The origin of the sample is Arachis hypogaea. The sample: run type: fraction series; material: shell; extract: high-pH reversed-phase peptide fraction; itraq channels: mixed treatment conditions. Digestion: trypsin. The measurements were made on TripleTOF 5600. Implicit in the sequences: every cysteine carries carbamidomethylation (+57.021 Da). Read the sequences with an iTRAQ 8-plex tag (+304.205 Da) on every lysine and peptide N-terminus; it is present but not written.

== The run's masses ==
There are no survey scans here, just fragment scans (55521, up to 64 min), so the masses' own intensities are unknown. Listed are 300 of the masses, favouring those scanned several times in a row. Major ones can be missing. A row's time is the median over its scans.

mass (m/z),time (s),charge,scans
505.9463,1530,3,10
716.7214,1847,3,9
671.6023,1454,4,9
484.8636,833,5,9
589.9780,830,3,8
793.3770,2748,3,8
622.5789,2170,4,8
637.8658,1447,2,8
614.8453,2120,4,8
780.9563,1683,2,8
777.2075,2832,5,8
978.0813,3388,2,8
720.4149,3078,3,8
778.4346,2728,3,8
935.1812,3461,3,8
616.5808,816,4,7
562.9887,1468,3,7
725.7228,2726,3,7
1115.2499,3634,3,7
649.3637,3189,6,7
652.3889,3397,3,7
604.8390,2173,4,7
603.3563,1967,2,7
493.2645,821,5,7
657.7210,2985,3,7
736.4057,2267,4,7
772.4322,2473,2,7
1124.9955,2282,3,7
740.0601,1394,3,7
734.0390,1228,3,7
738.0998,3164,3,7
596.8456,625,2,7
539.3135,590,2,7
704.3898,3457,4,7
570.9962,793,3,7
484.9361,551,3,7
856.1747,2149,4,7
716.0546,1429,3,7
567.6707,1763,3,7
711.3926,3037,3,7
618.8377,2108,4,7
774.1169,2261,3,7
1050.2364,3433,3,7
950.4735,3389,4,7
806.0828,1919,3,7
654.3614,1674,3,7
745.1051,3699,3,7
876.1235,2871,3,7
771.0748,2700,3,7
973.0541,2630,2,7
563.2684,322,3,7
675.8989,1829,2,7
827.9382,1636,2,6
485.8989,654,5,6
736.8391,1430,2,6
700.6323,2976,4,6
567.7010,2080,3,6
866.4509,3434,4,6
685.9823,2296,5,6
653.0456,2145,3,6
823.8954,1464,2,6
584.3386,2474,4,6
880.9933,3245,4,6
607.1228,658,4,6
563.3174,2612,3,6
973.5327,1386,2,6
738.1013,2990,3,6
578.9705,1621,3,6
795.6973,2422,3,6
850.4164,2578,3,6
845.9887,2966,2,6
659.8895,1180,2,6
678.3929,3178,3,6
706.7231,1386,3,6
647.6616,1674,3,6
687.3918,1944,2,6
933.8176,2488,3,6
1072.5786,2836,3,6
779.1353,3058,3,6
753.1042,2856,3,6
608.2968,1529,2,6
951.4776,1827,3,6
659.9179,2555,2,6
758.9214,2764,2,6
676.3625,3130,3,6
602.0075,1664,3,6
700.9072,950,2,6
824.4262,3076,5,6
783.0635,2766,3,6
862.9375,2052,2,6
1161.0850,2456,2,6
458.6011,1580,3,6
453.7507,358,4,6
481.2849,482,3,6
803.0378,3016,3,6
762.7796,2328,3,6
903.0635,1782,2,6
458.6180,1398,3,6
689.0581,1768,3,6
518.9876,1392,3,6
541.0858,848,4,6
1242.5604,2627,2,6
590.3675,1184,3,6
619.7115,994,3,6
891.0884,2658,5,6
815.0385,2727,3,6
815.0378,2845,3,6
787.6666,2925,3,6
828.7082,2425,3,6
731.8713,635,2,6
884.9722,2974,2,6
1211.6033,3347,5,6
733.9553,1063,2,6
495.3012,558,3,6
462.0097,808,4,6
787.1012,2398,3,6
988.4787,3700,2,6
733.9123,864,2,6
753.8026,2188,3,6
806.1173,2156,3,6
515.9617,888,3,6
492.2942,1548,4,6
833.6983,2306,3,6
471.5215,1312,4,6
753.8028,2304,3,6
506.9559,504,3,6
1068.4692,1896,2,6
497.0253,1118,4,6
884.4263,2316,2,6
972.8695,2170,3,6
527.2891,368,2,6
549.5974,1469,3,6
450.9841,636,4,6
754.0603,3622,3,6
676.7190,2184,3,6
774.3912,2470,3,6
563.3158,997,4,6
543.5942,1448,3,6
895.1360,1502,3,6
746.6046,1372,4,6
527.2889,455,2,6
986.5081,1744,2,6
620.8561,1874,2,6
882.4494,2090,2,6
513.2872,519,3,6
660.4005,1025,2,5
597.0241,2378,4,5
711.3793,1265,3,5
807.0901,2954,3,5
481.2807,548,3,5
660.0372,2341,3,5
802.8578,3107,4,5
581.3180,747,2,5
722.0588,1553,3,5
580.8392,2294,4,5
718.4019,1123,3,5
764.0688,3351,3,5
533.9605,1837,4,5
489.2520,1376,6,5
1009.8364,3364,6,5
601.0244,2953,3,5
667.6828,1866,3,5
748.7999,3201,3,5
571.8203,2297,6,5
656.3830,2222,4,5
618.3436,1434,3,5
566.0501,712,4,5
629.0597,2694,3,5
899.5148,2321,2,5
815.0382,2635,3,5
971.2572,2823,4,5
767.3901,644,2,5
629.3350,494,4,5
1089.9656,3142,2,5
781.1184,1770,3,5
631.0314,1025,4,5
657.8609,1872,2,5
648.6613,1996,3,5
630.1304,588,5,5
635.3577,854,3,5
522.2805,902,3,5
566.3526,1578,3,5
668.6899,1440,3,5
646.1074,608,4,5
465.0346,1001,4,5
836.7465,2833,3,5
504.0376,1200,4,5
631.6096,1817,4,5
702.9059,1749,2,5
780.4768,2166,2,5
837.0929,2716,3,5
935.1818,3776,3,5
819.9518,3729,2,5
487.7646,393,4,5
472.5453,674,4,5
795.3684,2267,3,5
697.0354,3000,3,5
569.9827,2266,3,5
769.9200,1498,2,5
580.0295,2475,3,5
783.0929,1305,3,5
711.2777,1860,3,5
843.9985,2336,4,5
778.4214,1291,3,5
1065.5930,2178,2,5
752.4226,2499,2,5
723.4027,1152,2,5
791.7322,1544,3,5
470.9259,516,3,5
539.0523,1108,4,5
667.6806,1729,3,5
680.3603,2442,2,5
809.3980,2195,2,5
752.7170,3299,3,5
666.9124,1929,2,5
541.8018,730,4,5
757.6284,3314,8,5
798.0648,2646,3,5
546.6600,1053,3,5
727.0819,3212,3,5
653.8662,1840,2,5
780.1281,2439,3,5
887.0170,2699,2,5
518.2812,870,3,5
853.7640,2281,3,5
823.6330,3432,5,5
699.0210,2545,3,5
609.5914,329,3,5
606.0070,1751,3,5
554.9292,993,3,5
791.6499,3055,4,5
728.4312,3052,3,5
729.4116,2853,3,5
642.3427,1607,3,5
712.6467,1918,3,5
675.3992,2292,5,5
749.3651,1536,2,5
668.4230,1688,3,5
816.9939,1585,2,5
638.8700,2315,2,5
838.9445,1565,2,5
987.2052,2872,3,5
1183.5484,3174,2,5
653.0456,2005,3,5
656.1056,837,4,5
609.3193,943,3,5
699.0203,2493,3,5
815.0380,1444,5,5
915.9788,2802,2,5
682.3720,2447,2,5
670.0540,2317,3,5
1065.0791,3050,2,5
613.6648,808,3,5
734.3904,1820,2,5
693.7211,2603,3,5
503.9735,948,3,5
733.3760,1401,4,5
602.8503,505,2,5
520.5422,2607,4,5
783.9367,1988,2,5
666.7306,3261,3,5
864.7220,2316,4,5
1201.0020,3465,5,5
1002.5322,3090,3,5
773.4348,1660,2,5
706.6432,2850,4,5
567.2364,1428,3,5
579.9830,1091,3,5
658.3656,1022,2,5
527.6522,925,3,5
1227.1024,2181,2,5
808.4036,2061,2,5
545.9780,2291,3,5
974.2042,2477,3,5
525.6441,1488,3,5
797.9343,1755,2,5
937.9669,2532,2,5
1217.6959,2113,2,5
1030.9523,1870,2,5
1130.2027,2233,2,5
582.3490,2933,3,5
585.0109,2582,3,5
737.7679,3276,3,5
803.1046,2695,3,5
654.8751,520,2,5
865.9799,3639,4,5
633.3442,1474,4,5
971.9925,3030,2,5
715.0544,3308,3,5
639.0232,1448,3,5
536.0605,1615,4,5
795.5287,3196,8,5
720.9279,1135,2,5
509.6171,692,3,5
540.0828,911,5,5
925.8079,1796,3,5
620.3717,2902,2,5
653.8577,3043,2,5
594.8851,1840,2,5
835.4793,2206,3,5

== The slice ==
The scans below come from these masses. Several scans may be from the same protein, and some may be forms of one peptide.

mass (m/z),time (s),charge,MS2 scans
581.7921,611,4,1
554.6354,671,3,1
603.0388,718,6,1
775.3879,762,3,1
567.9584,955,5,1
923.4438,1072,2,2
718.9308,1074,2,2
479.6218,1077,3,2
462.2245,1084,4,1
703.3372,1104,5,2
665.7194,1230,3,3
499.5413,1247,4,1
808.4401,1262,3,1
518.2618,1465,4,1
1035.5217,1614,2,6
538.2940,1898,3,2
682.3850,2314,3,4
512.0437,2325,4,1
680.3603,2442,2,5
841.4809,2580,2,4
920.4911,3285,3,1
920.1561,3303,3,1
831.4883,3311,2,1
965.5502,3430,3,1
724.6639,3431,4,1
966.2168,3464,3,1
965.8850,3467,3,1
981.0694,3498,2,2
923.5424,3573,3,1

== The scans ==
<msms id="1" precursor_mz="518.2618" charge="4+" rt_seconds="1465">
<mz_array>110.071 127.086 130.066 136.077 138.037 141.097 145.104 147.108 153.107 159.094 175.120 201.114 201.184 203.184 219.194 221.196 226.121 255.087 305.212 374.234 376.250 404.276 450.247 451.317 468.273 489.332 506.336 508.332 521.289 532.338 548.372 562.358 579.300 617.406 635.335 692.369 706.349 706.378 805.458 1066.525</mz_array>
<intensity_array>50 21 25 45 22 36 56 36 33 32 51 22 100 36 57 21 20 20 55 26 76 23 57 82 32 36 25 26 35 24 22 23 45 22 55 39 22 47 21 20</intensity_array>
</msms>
Call: SENAVQANMELEFQR
How sure: 99%
Fragment ions: y1 175.120 | y3 450.247 | y4 579.300 | y5 692.369 | y8 1066.525 | b2 521.289 | b3 635.335 | b4 706.378 | b5 805.458

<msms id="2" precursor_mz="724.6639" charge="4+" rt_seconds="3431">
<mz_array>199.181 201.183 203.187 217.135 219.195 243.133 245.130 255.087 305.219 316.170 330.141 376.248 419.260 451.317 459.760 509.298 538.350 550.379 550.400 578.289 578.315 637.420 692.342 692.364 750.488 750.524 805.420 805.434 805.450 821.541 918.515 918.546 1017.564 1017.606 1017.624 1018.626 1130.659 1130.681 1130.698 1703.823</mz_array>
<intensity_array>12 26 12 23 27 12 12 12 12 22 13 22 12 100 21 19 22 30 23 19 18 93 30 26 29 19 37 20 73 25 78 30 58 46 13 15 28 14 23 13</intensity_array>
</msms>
Call: ASN[Deamidated]NLLVILEETGGNPFAISVK
How sure: 75%
Not ruled out: ASNN[Deamidated]LLVILEETGGNPFAISVK, probability 20%
Fragment ions (top candidate): y1 451.317 | y2 550.379 | y3 637.420 | y4 750.488 | y5 821.541 | b1 376.248 | b3 578.315 | b4 692.342 | b5 805.434 | b6 918.515 | b7 1017.606 | b8 1130.681 | int(LE) 243.133 | int(PF) 245.130 | int(TGGN) 330.141

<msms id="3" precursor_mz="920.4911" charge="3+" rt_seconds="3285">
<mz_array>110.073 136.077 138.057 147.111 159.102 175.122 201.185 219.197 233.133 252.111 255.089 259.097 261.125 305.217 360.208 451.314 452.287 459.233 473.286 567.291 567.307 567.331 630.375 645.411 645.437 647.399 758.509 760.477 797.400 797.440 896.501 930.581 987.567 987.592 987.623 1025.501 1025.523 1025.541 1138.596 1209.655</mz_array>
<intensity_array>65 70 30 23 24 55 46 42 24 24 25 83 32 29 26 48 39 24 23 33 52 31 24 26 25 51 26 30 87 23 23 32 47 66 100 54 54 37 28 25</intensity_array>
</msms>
Call: FDTEVELAYFDHGGILPYVIR picked at isotope +1
How sure: 99%
Fragment ions: y1 175.122 | y5 647.399 | y6 760.477 | y8 930.581 | y9 987.592 | b1 452.287 | b2 567.307 | b4 797.400 | b6 1025.501 | b7 1138.596 | int(HGG) 252.111 | H immonium 110.073 | Y immonium 136.077

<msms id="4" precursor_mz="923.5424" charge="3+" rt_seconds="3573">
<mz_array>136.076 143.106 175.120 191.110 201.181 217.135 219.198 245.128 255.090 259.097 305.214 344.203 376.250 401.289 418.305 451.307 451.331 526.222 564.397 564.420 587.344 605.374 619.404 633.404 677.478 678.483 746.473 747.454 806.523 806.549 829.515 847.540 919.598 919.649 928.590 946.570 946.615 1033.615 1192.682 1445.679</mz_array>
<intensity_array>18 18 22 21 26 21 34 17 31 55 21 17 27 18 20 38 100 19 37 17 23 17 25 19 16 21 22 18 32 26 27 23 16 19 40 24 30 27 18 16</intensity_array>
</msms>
Call: ASGLLTVSTGPFVDEAIELLK
How sure: 90%
Fragment ions: y2 564.397 | y3 677.478 | y4 806.523 | y5 919.598 | b1 376.250 | b5 746.473 | b7 946.570 | b8 1033.615 | y5-H2O++ 451.307 | b6-H2O 829.515 | b7-H2O 928.590

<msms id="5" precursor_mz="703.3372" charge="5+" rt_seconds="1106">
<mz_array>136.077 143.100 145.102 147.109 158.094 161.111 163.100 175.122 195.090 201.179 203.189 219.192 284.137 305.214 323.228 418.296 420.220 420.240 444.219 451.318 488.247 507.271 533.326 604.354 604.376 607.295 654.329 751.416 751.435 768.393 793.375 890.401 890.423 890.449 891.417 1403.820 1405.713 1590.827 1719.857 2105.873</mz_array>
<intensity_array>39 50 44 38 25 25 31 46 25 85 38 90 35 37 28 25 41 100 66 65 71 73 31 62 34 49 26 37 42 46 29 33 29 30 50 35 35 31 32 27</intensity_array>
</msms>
Call: DSFGGENSFADPAGHGAPDGDTWKPSER
How sure: 90%
Fragment ions: y1 175.122 | y4 488.247 | y13 1719.857 | b1 420.240 | b2 507.271 | b5 768.393 | y1-NH3 158.094 | intact tag 305.214

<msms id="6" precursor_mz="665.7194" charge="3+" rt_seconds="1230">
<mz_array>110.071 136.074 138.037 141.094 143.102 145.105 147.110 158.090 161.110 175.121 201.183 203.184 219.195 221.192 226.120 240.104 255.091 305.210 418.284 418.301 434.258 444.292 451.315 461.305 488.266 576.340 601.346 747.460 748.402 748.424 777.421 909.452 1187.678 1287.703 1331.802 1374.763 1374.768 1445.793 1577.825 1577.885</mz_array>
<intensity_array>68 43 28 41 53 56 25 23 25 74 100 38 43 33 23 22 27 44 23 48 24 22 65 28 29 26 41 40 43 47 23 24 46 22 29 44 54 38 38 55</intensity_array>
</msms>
Call: LPHRPVEDLAFAVAR
How sure: 60%
Not ruled out: another sequence or form, probability 40%
Fragment ions: y1 175.121 | y7 747.460 | y14 1577.825 | b1 418.301 | y1-NH3 158.090 | H immonium 110.071 | intact tag 305.210

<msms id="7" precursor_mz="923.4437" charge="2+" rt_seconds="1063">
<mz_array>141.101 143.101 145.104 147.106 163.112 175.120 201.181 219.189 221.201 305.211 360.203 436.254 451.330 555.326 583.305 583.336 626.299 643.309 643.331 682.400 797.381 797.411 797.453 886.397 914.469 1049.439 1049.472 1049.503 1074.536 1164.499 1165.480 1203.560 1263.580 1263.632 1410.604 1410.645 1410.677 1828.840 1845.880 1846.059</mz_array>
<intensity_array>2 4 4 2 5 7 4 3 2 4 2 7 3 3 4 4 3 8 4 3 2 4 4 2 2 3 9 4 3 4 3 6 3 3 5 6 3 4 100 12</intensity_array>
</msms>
Call: MFVDYNEPQQDR
How sure: 99%
Fragment ions: y1 175.120 | y5 643.309 | y7 886.397 | y8 1049.472 | y9 1164.499 | y10 1263.580 | y11 1410.645 | b1 436.254 | b2 583.336 | b3 682.400 | b4 797.411 | b6 1074.536 | b7 1203.560 | y5-NH3 626.299 | b9-H2O 1410.677 | a2 555.326 | precursor 1845.880

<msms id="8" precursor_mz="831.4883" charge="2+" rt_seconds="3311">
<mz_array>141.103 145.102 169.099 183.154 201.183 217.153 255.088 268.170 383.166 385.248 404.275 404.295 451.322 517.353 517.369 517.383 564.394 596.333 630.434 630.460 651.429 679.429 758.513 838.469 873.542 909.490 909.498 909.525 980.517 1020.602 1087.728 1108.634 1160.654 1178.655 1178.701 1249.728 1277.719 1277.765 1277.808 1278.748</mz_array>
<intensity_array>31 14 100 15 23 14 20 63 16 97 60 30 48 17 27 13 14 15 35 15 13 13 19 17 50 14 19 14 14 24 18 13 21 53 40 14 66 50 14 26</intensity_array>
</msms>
Call: VLLQDFTGVPAVV
How sure: 99%
Fragment ions: y2 217.153 | y4 385.248 | b1 404.275 | b2 517.369 | b3 630.460 | b4 758.513 | b5 873.542 | b6 1020.602 | b8 1178.655 | b9 1277.719 | b8-H2O 1160.654

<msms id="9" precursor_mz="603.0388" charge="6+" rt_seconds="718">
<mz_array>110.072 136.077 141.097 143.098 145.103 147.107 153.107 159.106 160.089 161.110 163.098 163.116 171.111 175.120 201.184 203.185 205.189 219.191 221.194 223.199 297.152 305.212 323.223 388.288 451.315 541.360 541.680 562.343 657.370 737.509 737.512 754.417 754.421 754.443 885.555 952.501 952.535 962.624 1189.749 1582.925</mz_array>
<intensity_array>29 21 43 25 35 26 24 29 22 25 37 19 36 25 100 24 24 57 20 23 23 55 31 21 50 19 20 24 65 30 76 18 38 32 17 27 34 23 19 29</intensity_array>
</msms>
Call: KPQLNKPAQLPTKPTPPSQAVR
How sure: 90%
Fragment ions: y1 175.120 | y6 657.370 | y7 754.421 | y9 952.535 | y12 1582.925 | b1 737.512 | b3 962.624 | b5 1189.749 | b6+++ 541.360 | intact tag 305.212

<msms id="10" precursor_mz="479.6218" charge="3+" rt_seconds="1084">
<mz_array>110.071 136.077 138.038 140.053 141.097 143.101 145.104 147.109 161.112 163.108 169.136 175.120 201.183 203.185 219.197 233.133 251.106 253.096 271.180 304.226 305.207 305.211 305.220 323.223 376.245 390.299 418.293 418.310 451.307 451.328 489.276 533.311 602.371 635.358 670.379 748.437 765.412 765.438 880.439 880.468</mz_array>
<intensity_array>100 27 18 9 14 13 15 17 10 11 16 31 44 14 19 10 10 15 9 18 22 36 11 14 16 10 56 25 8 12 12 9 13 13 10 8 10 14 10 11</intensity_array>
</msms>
Call: IDRLPYSIR
How sure: 98%
Fragment ions: y1 175.120 | y5 635.358 | y6 748.437 | b1 418.293 | y2-NH3 271.180 | a1 390.299 | Y immonium 136.077 | intact tag 305.211

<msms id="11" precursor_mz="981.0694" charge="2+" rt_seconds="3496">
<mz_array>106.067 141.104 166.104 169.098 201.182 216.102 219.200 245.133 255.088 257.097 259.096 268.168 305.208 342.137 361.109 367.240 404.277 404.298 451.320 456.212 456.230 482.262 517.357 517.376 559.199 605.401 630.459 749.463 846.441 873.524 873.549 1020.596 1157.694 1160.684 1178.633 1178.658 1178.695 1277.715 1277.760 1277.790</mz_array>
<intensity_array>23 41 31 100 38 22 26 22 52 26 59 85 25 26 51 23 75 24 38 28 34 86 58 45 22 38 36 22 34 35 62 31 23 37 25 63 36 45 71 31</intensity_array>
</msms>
Compared with scan 8, this peptide measures about 299.16 Da heavier. Shared peaks include scan 8's b1, b2, b5, b6, b8 and b9.
Call: VLLQDFTGVPAVVDLA
How sure: 85%
Not ruled out: another sequence or form, probability 15%
Fragment ions: b1 404.277 | b2 517.357 | b5 873.524 | b6 1020.596 | b8 1178.658 | b9 1277.715 | intact tag 305.208

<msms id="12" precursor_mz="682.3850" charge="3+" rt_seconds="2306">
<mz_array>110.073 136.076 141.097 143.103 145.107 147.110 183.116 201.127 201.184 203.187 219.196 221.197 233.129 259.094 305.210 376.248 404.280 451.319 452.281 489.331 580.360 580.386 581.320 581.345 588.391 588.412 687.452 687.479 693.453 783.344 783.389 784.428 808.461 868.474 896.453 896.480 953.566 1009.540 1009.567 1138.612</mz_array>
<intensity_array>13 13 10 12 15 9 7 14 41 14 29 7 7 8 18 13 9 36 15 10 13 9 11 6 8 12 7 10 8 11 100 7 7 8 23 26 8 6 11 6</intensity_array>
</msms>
Call: FESDIIEVDLEK
How sure: 99%
Fragment ions: y1 451.319 | y2 580.360 | y3 693.453 | y4 808.461 | b1 452.281 | b2 581.320 | b4 783.389 | b5 896.453 | b6 1009.540 | b7 1138.612 | a5 868.474 | intact tag 305.210

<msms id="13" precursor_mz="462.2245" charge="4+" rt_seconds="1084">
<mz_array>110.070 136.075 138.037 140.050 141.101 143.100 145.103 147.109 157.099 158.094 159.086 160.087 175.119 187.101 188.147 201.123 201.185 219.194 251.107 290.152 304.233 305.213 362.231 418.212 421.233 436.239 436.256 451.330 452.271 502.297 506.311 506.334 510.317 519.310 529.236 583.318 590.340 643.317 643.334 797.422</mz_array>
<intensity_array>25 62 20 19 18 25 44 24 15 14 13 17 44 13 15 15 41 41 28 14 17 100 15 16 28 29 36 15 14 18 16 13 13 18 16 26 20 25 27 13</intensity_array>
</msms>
Same neutral mass as scan 7, in a different charge state and at about the same time. Recurring here: that scan's b1, b4, y1 and y5.
Call: MFVDYNEPQQDR
How sure: 99%
Fragment ions: y1 175.119 | y2 290.152 | y3 418.212 | y5 643.317 | b1 436.256 | b2 583.318 | b4 797.422 | y1-NH3 158.094 | y4-NH3 529.236 | Y immonium 136.075 | intact tag 305.213

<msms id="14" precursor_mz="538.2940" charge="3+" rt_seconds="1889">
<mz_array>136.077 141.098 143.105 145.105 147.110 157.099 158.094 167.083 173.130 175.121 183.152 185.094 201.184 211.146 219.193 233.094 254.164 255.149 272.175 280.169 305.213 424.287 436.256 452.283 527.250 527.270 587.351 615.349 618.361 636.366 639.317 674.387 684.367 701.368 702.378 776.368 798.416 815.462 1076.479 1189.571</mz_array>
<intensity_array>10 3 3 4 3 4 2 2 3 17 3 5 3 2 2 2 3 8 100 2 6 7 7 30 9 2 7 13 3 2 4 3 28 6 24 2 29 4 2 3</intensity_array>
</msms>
Call: FYSLPSLNDPR
How sure: 99%
Fragment ions: y1 175.121 | y2 272.175 | y6 701.368 | y7 798.416 | b1 452.283 | b2 615.349 | b3 702.378 | b4 815.462 | y1-NH3 158.094 | y2-H2O 254.164 | y2-NH3 255.149 | y3-H2O++ 185.094 | b3-H2O 684.367 | a1 424.287 | a2 587.351 | a3 674.387 | int(LP-CO) 183.152 | int(LP) 211.146 | int(PSLND) 527.250 | Y immonium 136.077 | intact tag 305.213

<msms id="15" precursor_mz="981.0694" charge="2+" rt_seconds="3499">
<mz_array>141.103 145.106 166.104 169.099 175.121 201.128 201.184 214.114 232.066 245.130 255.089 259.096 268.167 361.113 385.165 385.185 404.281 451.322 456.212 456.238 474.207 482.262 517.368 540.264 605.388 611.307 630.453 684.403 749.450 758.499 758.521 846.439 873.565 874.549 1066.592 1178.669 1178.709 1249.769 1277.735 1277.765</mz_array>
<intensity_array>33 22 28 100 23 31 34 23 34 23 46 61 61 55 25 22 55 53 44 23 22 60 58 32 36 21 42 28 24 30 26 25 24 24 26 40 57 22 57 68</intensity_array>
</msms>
The same precursor as scan 11 and at about the same time. Shared peaks include scan 11's b1, b2, b8 and b9.
Call: VLLQDFTGVPAVVDLA
How sure: 70%
Not ruled out: another sequence or form, probability 30%
Fragment ions: y7 684.403 | b1 404.281 | b2 517.368 | b3 630.453 | b4 758.499 | b8 1178.669 | b9 1277.735 | int(VPA) 268.167 | int(PAVVD) 482.262

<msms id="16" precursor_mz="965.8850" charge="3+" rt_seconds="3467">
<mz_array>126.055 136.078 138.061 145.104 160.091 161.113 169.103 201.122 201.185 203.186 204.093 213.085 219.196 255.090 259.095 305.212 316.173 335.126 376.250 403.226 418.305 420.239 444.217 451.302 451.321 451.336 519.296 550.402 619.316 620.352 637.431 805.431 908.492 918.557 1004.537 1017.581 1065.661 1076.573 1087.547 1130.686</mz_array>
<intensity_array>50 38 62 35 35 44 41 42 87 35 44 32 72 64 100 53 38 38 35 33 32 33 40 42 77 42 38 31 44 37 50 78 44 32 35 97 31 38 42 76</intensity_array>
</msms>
Call: ASN[Deamidated]NLLVILEETGGNPFAISVK
How sure: 30%
Not ruled out: ASNN[Deamidated]LLVILEETGGNPFAISVK, probability 30%; another sequence or form, probability 40%
Fragment ions (top candidate): y1 451.321 | y3 637.431 | y7 1065.661 | b1 376.250 | b5 805.431 | b7 1017.581 | b8 1130.686 | intact tag 305.212

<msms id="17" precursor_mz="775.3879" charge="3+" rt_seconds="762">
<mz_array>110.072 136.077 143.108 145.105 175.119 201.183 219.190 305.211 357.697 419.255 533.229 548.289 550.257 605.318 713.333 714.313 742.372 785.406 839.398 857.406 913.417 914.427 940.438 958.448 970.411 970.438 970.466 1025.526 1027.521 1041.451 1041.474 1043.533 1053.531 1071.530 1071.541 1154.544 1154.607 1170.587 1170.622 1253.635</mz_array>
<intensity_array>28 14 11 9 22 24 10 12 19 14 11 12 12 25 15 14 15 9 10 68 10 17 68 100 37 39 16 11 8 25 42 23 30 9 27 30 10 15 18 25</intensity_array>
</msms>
Call: NEGHDTIVLAGAEYGSGSSR
How sure: 99%
Fragment ions: y1 175.119 | y6 550.257 | y7 713.333 | y9 913.417 | y10 970.411 | y11 1041.451 | y12 1154.544 | y13 1253.635 | b1 419.255 | b2 548.289 | b3 605.318 | b4 742.372 | b5 857.406 | b6 958.448 | b7 1071.541 | b8 1170.622 | y6-NH3 533.229 | b5-H2O 839.398 | b6-H2O 940.438 | b7-H2O 1053.531 | H immonium 110.072 | Y immonium 136.077 | intact tag 305.211

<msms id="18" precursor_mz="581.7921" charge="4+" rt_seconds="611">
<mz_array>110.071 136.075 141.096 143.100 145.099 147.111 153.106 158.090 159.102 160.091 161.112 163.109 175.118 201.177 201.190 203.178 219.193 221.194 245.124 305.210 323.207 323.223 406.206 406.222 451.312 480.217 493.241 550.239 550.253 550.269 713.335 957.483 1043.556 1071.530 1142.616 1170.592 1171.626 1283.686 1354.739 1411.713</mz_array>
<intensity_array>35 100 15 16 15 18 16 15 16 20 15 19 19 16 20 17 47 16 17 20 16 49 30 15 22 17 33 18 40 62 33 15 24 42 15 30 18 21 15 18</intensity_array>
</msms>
The same neutral mass as scan 17, in a different charge state, but 3 min earlier. The peaks in common include that scan's b7, y1, y6 and y7.
Call: NEGHDTIVLAGAEYGSGSSR
How sure: 90%
Fragment ions: y1 175.118 | y4 406.206 | y5 493.241 | y6 550.253 | y7 713.335 | b7 1071.530 | b8 1170.592 | b9 1283.686 | b10 1354.739 | y1-NH3 158.090 | y2-NH3 245.124 | H immonium 110.071 | Y immonium 136.075 | intact tag 305.210

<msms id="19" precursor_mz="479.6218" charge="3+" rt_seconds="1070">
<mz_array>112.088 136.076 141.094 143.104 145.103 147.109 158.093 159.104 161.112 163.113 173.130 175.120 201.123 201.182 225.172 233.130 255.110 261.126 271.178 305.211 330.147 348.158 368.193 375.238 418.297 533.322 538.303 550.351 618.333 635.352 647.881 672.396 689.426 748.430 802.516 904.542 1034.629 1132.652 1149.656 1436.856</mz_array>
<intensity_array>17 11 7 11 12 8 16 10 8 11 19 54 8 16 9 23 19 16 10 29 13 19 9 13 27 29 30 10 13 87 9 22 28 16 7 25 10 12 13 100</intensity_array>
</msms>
Same precursor as scan 10 and at about the same time. Shared peaks include that scan's b1, y1, y5 and y6.
Call: IDRLPYSIR
How sure: 99%
Fragment ions: y1 175.120 | y3 375.238 | y4 538.303 | y5 635.352 | y6 748.430 | y7 904.542 | b1 418.297 | b2 533.322 | b3 689.426 | b4 802.516 | b7 1149.656 | y1-NH3 158.093 | y2-NH3 271.178 | y5-NH3 618.333 | b3-NH3 672.396 | b7-NH3 1132.652 | precursor 1436.856 | int(SI-CO) 173.130 | int(SI) 201.123 | int(PY-CO) 233.130 | int(PY) 261.126 | int(PYS-H2O) 330.147 | int(PYS) 348.158 | R-NH3 immonium 112.088 | Y immonium 136.076 | intact tag 305.211

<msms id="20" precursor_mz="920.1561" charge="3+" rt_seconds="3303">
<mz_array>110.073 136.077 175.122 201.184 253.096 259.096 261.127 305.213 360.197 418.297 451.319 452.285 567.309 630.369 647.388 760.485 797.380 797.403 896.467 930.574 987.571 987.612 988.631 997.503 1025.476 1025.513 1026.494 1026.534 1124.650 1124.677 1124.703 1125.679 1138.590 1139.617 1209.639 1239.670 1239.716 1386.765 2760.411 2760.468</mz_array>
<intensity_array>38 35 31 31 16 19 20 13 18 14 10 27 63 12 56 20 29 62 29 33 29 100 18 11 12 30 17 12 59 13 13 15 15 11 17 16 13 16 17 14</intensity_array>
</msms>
Call: FDTEVELAYFDHGGILPYVIR
How sure: 99%
Fragment ions: y1 175.122 | y5 647.388 | y6 760.485 | y8 930.574 | y9 987.612 | y10 1124.650 | y11 1239.670 | y12 1386.765 | b1 452.285 | b2 567.309 | b4 797.403 | b5 896.467 | b6 1025.513 | b7 1138.590 | b8 1209.639 | y5-NH3 630.369 | int(DH) 253.096 | H immonium 110.073 | Y immonium 136.077 | intact tag 305.213

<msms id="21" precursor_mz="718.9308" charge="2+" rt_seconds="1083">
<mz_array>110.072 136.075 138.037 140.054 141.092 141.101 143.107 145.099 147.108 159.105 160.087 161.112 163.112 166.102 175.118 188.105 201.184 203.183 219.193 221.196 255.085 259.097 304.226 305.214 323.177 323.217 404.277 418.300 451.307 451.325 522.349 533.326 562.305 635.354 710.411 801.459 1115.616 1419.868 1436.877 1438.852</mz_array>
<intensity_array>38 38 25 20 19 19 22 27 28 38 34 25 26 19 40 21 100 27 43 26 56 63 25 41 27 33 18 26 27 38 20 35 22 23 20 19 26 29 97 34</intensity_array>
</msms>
Same neutral mass as scan 10, at another charge and at about the same time. Recurring here: that scan's b1, y1 and y5.
Call: IDRLPYSIR
How sure: 90%
Fragment ions: y1 175.118 | y5 635.354 | b1 418.300 | b2 533.326 | precursor-NH3++ 710.411 | Y immonium 136.075 | intact tag 305.214

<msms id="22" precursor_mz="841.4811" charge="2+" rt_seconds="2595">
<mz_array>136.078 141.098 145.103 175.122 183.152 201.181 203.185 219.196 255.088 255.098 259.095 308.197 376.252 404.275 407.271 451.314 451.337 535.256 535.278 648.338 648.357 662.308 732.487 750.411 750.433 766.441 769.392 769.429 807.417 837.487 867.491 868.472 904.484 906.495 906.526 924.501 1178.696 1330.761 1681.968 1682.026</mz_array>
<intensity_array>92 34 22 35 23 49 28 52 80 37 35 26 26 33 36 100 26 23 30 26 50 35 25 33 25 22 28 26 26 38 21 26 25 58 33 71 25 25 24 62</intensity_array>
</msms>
Call: ANYLASPPLVVAY
How sure: 60%
Not ruled out: another sequence or form, probability 40%
Fragment ions: b1 376.252 | b4 766.441 | b5 837.487 | b6 924.501 | b10 1330.761 | b6-H2O 906.495 | int(PPL) 308.197 | Y immonium 136.078

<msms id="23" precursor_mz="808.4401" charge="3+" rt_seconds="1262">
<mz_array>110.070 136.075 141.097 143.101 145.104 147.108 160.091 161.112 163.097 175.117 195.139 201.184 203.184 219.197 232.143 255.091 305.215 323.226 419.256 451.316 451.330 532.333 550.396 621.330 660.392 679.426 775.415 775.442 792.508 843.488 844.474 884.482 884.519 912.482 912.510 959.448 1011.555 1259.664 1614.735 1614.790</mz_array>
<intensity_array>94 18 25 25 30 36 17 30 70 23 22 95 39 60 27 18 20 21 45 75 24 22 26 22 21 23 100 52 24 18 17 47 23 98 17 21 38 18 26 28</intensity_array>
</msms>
Call: NLGADHVFTENELEVK
How sure: 99%
Fragment ions: y1 451.316 | y2 550.396 | y3 679.426 | y4 792.508 | b1 419.256 | b2 532.333 | b4 660.392 | b5 775.415 | b6 912.482 | b7 1011.555 | b9 1259.664 | b9-H2O++ 621.330 | b12-NH3 1614.790 | a6 884.482 | H immonium 110.070

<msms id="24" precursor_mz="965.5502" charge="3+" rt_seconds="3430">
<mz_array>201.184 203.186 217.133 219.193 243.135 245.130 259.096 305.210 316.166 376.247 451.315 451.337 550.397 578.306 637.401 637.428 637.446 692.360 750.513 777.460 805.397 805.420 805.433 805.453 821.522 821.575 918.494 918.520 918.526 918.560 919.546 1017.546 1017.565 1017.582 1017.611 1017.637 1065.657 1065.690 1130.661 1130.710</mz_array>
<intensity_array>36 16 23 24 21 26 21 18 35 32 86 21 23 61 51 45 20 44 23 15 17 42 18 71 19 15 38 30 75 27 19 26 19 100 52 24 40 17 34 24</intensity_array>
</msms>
Call: ASNNLLVILEETGGNPFAISVK
How sure: 90%
Fragment ions: y1 451.315 | y2 550.397 | y3 637.428 | y4 750.513 | y7 1065.657 | b1 376.247

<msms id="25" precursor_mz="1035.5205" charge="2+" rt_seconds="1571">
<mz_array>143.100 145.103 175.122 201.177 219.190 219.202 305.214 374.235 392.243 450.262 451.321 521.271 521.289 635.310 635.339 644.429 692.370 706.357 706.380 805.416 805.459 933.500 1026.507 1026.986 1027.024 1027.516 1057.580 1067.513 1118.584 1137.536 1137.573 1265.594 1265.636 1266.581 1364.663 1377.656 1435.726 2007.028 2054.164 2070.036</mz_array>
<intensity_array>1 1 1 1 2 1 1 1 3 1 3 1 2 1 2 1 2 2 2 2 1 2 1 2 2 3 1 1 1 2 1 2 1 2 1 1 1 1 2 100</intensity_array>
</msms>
Same neutral mass as scan 1, in a different charge state, but 2 min later. Recurring here: that scan's b2, b3, y1 and y5.
Call: SENAVQANMELEFQR
How sure: 90%
Fragment ions: y1 175.122 | y5 692.370 | y9 1137.536 | y10 1265.594 | y11 1364.663 | y12 1435.726 | b1 392.243 | b2 521.289 | b3 635.339 | b4 706.357 | b6 933.500 | b8 1118.584 | precursor-H2O++ 1026.507 | precursor-NH3++ 1026.986 | precursor 2070.036 | intact tag 305.214

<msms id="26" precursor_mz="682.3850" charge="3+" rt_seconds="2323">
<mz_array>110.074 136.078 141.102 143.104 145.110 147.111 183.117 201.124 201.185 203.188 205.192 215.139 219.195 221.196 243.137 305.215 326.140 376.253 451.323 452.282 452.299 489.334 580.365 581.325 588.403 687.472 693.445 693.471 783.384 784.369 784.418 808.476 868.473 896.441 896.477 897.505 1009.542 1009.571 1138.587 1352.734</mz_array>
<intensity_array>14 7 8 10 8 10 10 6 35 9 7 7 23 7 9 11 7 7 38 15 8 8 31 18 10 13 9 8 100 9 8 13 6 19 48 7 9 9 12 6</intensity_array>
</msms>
The same precursor as scan 12 and at about the same time. The peaks in common include scan 12's b2, b4, b6, b7, y1, y2, y3 and y4.
Call: FESDIIEVDLEK
How sure: 99%
Fragment ions: y1 451.323 | y2 580.365 | y3 693.445 | y4 808.476 | b1 452.282 | b2 581.325 | b4 783.384 | b5 896.477 | b6 1009.542 | b7 1138.587 | a5 868.473 | int(IE-CO) 215.139 | int(IE) 243.137 | intact tag 305.215

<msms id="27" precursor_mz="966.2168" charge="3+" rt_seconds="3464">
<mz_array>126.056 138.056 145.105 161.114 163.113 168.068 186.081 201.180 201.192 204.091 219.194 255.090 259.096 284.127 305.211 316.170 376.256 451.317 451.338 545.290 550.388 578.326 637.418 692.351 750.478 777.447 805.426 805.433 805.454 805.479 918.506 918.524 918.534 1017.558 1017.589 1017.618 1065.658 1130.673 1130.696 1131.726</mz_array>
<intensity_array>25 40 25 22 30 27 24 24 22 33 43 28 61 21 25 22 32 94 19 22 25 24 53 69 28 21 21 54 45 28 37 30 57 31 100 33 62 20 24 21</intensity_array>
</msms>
Call: ASN[Deamidated]NLLVILEETGGNPFAISVK picked at isotope +1
How sure: 65%
Not ruled out: ASNN[Deamidated]LLVILEETGGN[Deamidated]PFAISVK, probability 15%; ASN[Deamidated]NLLVILEETGGN[Deamidated]PFAISVK, probability 10%
Fragment ions (top candidate): y1 451.317 | y2 550.388 | y3 637.418 | y7 1065.658 | b1 376.256 | b4 692.351 | b5 805.433 | b6 918.524 | b7 1017.589 | b8 1130.673 | intact tag 305.211

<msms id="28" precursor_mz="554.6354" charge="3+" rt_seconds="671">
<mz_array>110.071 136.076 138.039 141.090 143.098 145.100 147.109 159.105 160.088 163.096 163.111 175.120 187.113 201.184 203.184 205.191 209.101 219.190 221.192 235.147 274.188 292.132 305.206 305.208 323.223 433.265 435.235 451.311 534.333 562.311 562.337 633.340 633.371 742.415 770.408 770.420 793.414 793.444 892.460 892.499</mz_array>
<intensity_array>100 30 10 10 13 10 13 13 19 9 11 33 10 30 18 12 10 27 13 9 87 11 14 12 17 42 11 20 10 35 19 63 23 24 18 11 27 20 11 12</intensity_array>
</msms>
Call: QEAHVYQLDVR
How sure: 99%
Fragment ions: y1 175.120 | y2 274.188 | y6 793.414 | y7 892.499 | b1 433.265 | b2 562.311 | b3 633.340 | b4 770.408 | b5++ 435.235 | a4 742.415 | int(AH) 209.101 | H immonium 110.071 | Y immonium 136.076

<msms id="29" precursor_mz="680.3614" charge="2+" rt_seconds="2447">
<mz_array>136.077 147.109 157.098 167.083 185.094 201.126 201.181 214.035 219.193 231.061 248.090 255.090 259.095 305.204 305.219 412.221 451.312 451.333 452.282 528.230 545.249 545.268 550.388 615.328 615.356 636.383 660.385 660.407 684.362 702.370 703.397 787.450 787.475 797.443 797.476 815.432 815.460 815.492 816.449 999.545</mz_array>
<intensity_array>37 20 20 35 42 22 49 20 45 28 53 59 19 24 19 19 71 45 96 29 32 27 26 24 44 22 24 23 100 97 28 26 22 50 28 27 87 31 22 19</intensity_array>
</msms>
Compared with scan 14, this peptide measures about 253.15 Da lighter. The peaks in common include scan 14's b1, b2, b3 and b4.
Call: FYSLPSLND
How sure: 99%
Fragment ions: y2 248.090 | y5 545.249 | b1 452.282 | b2 615.356 | b3 702.370 | b4 815.460 | b6 999.545 | y2-NH3 231.061 | y5-NH3 528.230 | b3-H2O 684.362 | b4-H2O 797.443 | int(PS-CO) 157.098 | int(PS-H2O) 167.083 | int(PS) 185.094 | int(SL) 201.126 | int(PSLN) 412.221 | Y immonium 136.077

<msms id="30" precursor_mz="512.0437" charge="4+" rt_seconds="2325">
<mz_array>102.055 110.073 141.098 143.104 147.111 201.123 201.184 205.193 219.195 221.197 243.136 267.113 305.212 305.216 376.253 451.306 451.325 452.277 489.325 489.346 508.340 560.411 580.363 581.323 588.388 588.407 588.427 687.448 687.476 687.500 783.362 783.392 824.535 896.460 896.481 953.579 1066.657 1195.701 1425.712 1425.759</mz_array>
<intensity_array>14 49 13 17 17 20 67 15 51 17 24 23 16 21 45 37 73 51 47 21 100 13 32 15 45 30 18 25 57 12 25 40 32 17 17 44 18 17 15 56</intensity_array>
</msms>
The same neutral mass as scan 12, at another charge and at about the same time. The peaks in common include that scan's b1, b2, b4, b5, y1 and y2.
Call: FESDIIEVDLEK
How sure: 90%
Fragment ions: y1 451.325 | y2 580.363 | b1 452.277 | b2 581.323 | b4 783.392 | b5 896.460 | E immonium 102.055 | intact tag 305.212
Probable co-eluting peptide: ALVVHELEDDLGK, 4+, precursor 512.30. Ions: y2 508.340 | b3 588.407 | b4 687.476 | b5 824.535 | b6 953.579 | b7 1066.657 | b8 1195.701 | b10 1425.759

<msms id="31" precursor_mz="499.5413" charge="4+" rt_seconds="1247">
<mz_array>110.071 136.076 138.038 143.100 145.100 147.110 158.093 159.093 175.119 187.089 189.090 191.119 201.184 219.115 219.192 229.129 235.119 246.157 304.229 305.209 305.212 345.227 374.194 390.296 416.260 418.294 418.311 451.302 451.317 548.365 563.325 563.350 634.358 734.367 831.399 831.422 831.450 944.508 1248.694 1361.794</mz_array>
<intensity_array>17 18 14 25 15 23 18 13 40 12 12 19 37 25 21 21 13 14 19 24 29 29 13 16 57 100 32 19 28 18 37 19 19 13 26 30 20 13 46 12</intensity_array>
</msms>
Call: LPHRPVEDLAFAVAR
How sure: 99%
Fragment ions: y1 175.119 | y2 246.157 | y3 345.227 | y4 416.260 | y5 563.325 | y6 634.358 | b1 418.294 | b8 1248.694 | b9 1361.794 | y1-NH3 158.093 | y2-NH3 229.129 | a1 390.296 | int(PH) 235.119 | H immonium 110.071 | intact tag 305.212

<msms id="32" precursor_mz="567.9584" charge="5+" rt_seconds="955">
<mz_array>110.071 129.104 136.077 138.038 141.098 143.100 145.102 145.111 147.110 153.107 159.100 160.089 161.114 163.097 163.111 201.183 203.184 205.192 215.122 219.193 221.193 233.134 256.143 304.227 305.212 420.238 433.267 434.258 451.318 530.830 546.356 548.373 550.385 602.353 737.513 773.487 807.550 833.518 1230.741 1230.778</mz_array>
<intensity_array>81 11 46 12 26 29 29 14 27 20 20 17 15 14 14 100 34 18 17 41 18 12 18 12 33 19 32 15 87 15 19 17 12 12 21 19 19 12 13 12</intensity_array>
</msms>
Call: KAHDLGLQVKPWVK
How sure: 90%
Fragment ions: y1 451.318 | y2 550.385 | y4 833.518 | b1 737.513 | b6 1230.741 | H immonium 110.071 | intact tag 305.212

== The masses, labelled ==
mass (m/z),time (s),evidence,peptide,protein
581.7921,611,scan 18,NEGHDTIVLAGAEYGSGSSR,a variant or close relative of Aconitate hydratase (A0A445E1C3)
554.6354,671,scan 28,QEAHVYQLDVR,Beta-galactosidase (A0A445AAT1)
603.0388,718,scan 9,KPQLNKPAQLPTKPTPPSQAVR,Hyaluronan/mRNA-binding protein domain-containing protein (A0A444XTS4)
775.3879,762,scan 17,NEGHDTIVLAGAEYGSGSSR,a variant or close relative of Aconitate hydratase (A0A445E1C3)
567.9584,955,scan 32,KAHDLGLQVKPWVK,a variant or close relative of Aconitate hydratase (A0A445E1C3)
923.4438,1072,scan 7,MFVDYNEPQQDR,Aconitate hydratase (A0A445E1C3)
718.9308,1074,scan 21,IDRLPYSIR,a variant or close relative of Aconitate hydratase (A0A445E1C3)
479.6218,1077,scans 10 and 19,IDRLPYSIR,a variant or close relative of Aconitate hydratase (A0A445E1C3)
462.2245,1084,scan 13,MFVDYNEPQQDR,Aconitate hydratase (A0A445E1C3)
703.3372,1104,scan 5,DSFGGENSFADPAGHGAPDGDTWKPSER,Hyaluronan/mRNA-binding protein domain-containing protein (A0A444XTS4)
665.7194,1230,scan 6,LPHRPVEDLAFAVAR (uncertain),"Beta-galactosidase (A0A445AAT1), if the peptide is right"
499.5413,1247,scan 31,LPHRPVEDLAFAVAR,Beta-galactosidase (A0A445AAT1)
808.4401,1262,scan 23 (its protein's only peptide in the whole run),NLGADHVFTENELEVK,"Enoyl-[acyl-carrier-protein] reductase, mitochondrial (A0A445BVQ2) (rests on one peptide)"
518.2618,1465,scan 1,SENAVQANMELEFQR,Aconitate hydratase (A0A445E1C3)
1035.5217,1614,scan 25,SENAVQANMELEFQR,Aconitate hydratase (A0A445E1C3)
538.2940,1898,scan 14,FYSLPSLNDPR,Aconitate hydratase (A0A445E1C3)
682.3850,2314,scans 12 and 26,FESDIIEVDLEK,Carbohydrate-binding-like fold protein (A0A445CMQ2)
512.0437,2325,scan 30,FESDIIEVDLEK,Carbohydrate-binding-like fold protein (A0A445CMQ2)
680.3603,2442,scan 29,FYSLPSLND,Aconitate hydratase (A0A445E1C3)
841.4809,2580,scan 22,ANYLASPPLVVAY (uncertain),"Aconitate hydratase (A0A445E1C3), if the peptide is right"
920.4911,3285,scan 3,FDTEVELAYFDHGGILPYVIR picked at isotope +1,a variant or close relative of Aconitate hydratase (A0A445E1C3)
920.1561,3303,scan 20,FDTEVELAYFDHGGILPYVIR,a variant or close relative of Aconitate hydratase (A0A445E1C3)
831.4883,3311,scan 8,VLLQDFTGVPAVV,Aconitate hydratase (A0A445E1C3)
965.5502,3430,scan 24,ASNNLLVILEETGGNPFAISVK,Beta-galactosidase (A0A445AAT1)
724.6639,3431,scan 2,ASN[Deamidated]NLLVILEETGGNPFAISVK (site uncertain),Beta-galactosidase (A0A445AAT1)
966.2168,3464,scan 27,ASN[Deamidated]NLLVILEETGGNPFAISVK picked at isotope +1 (modification uncertain),Beta-galactosidase (A0A445AAT1)
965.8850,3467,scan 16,ASN[Deamidated]NLLVILEETGGNPFAISVK (only a guess),"Beta-galactosidase (A0A445AAT1), if the peptide is right"
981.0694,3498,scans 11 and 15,VLLQDFTGVPAVVDLA,Aconitate hydratase (A0A445E1C3)
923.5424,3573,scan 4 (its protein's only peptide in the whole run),ASGLLTVSTGPFVDEAIELLK,"Glutamate--tRNA ligase, chloroplastic/mitochondrial (A0A444XEB9) (rests on one peptide)"

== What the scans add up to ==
- Scans 1, 3, 7, 8, 10, 11, 13, 14, 17, 18, 19, 20, 21, 25, 29 and 32: 10 peptides of Aconitate hydratase (Ahy_A03g015651, A0A445E1C3) or of its close relatives. Scans 15 and 22 may belong here too.
- Scans 2, 24, 27, 28 and 31: 3 peptides of Beta-galactosidase (Ahy_B03g068786, A0A445AAT1). These scans cover residues 373-387, 469-479 and 840-861 of its 993 residues. Scans 6 and 16 may belong here too.
- Scans 5 and 9: 2 peptides of Hyaluronan/mRNA-binding protein domain-containing protein (Ahy_B09g099458, A0A444XTS4). These scans cover residues 39-60 and 92-119 of its 369 residues.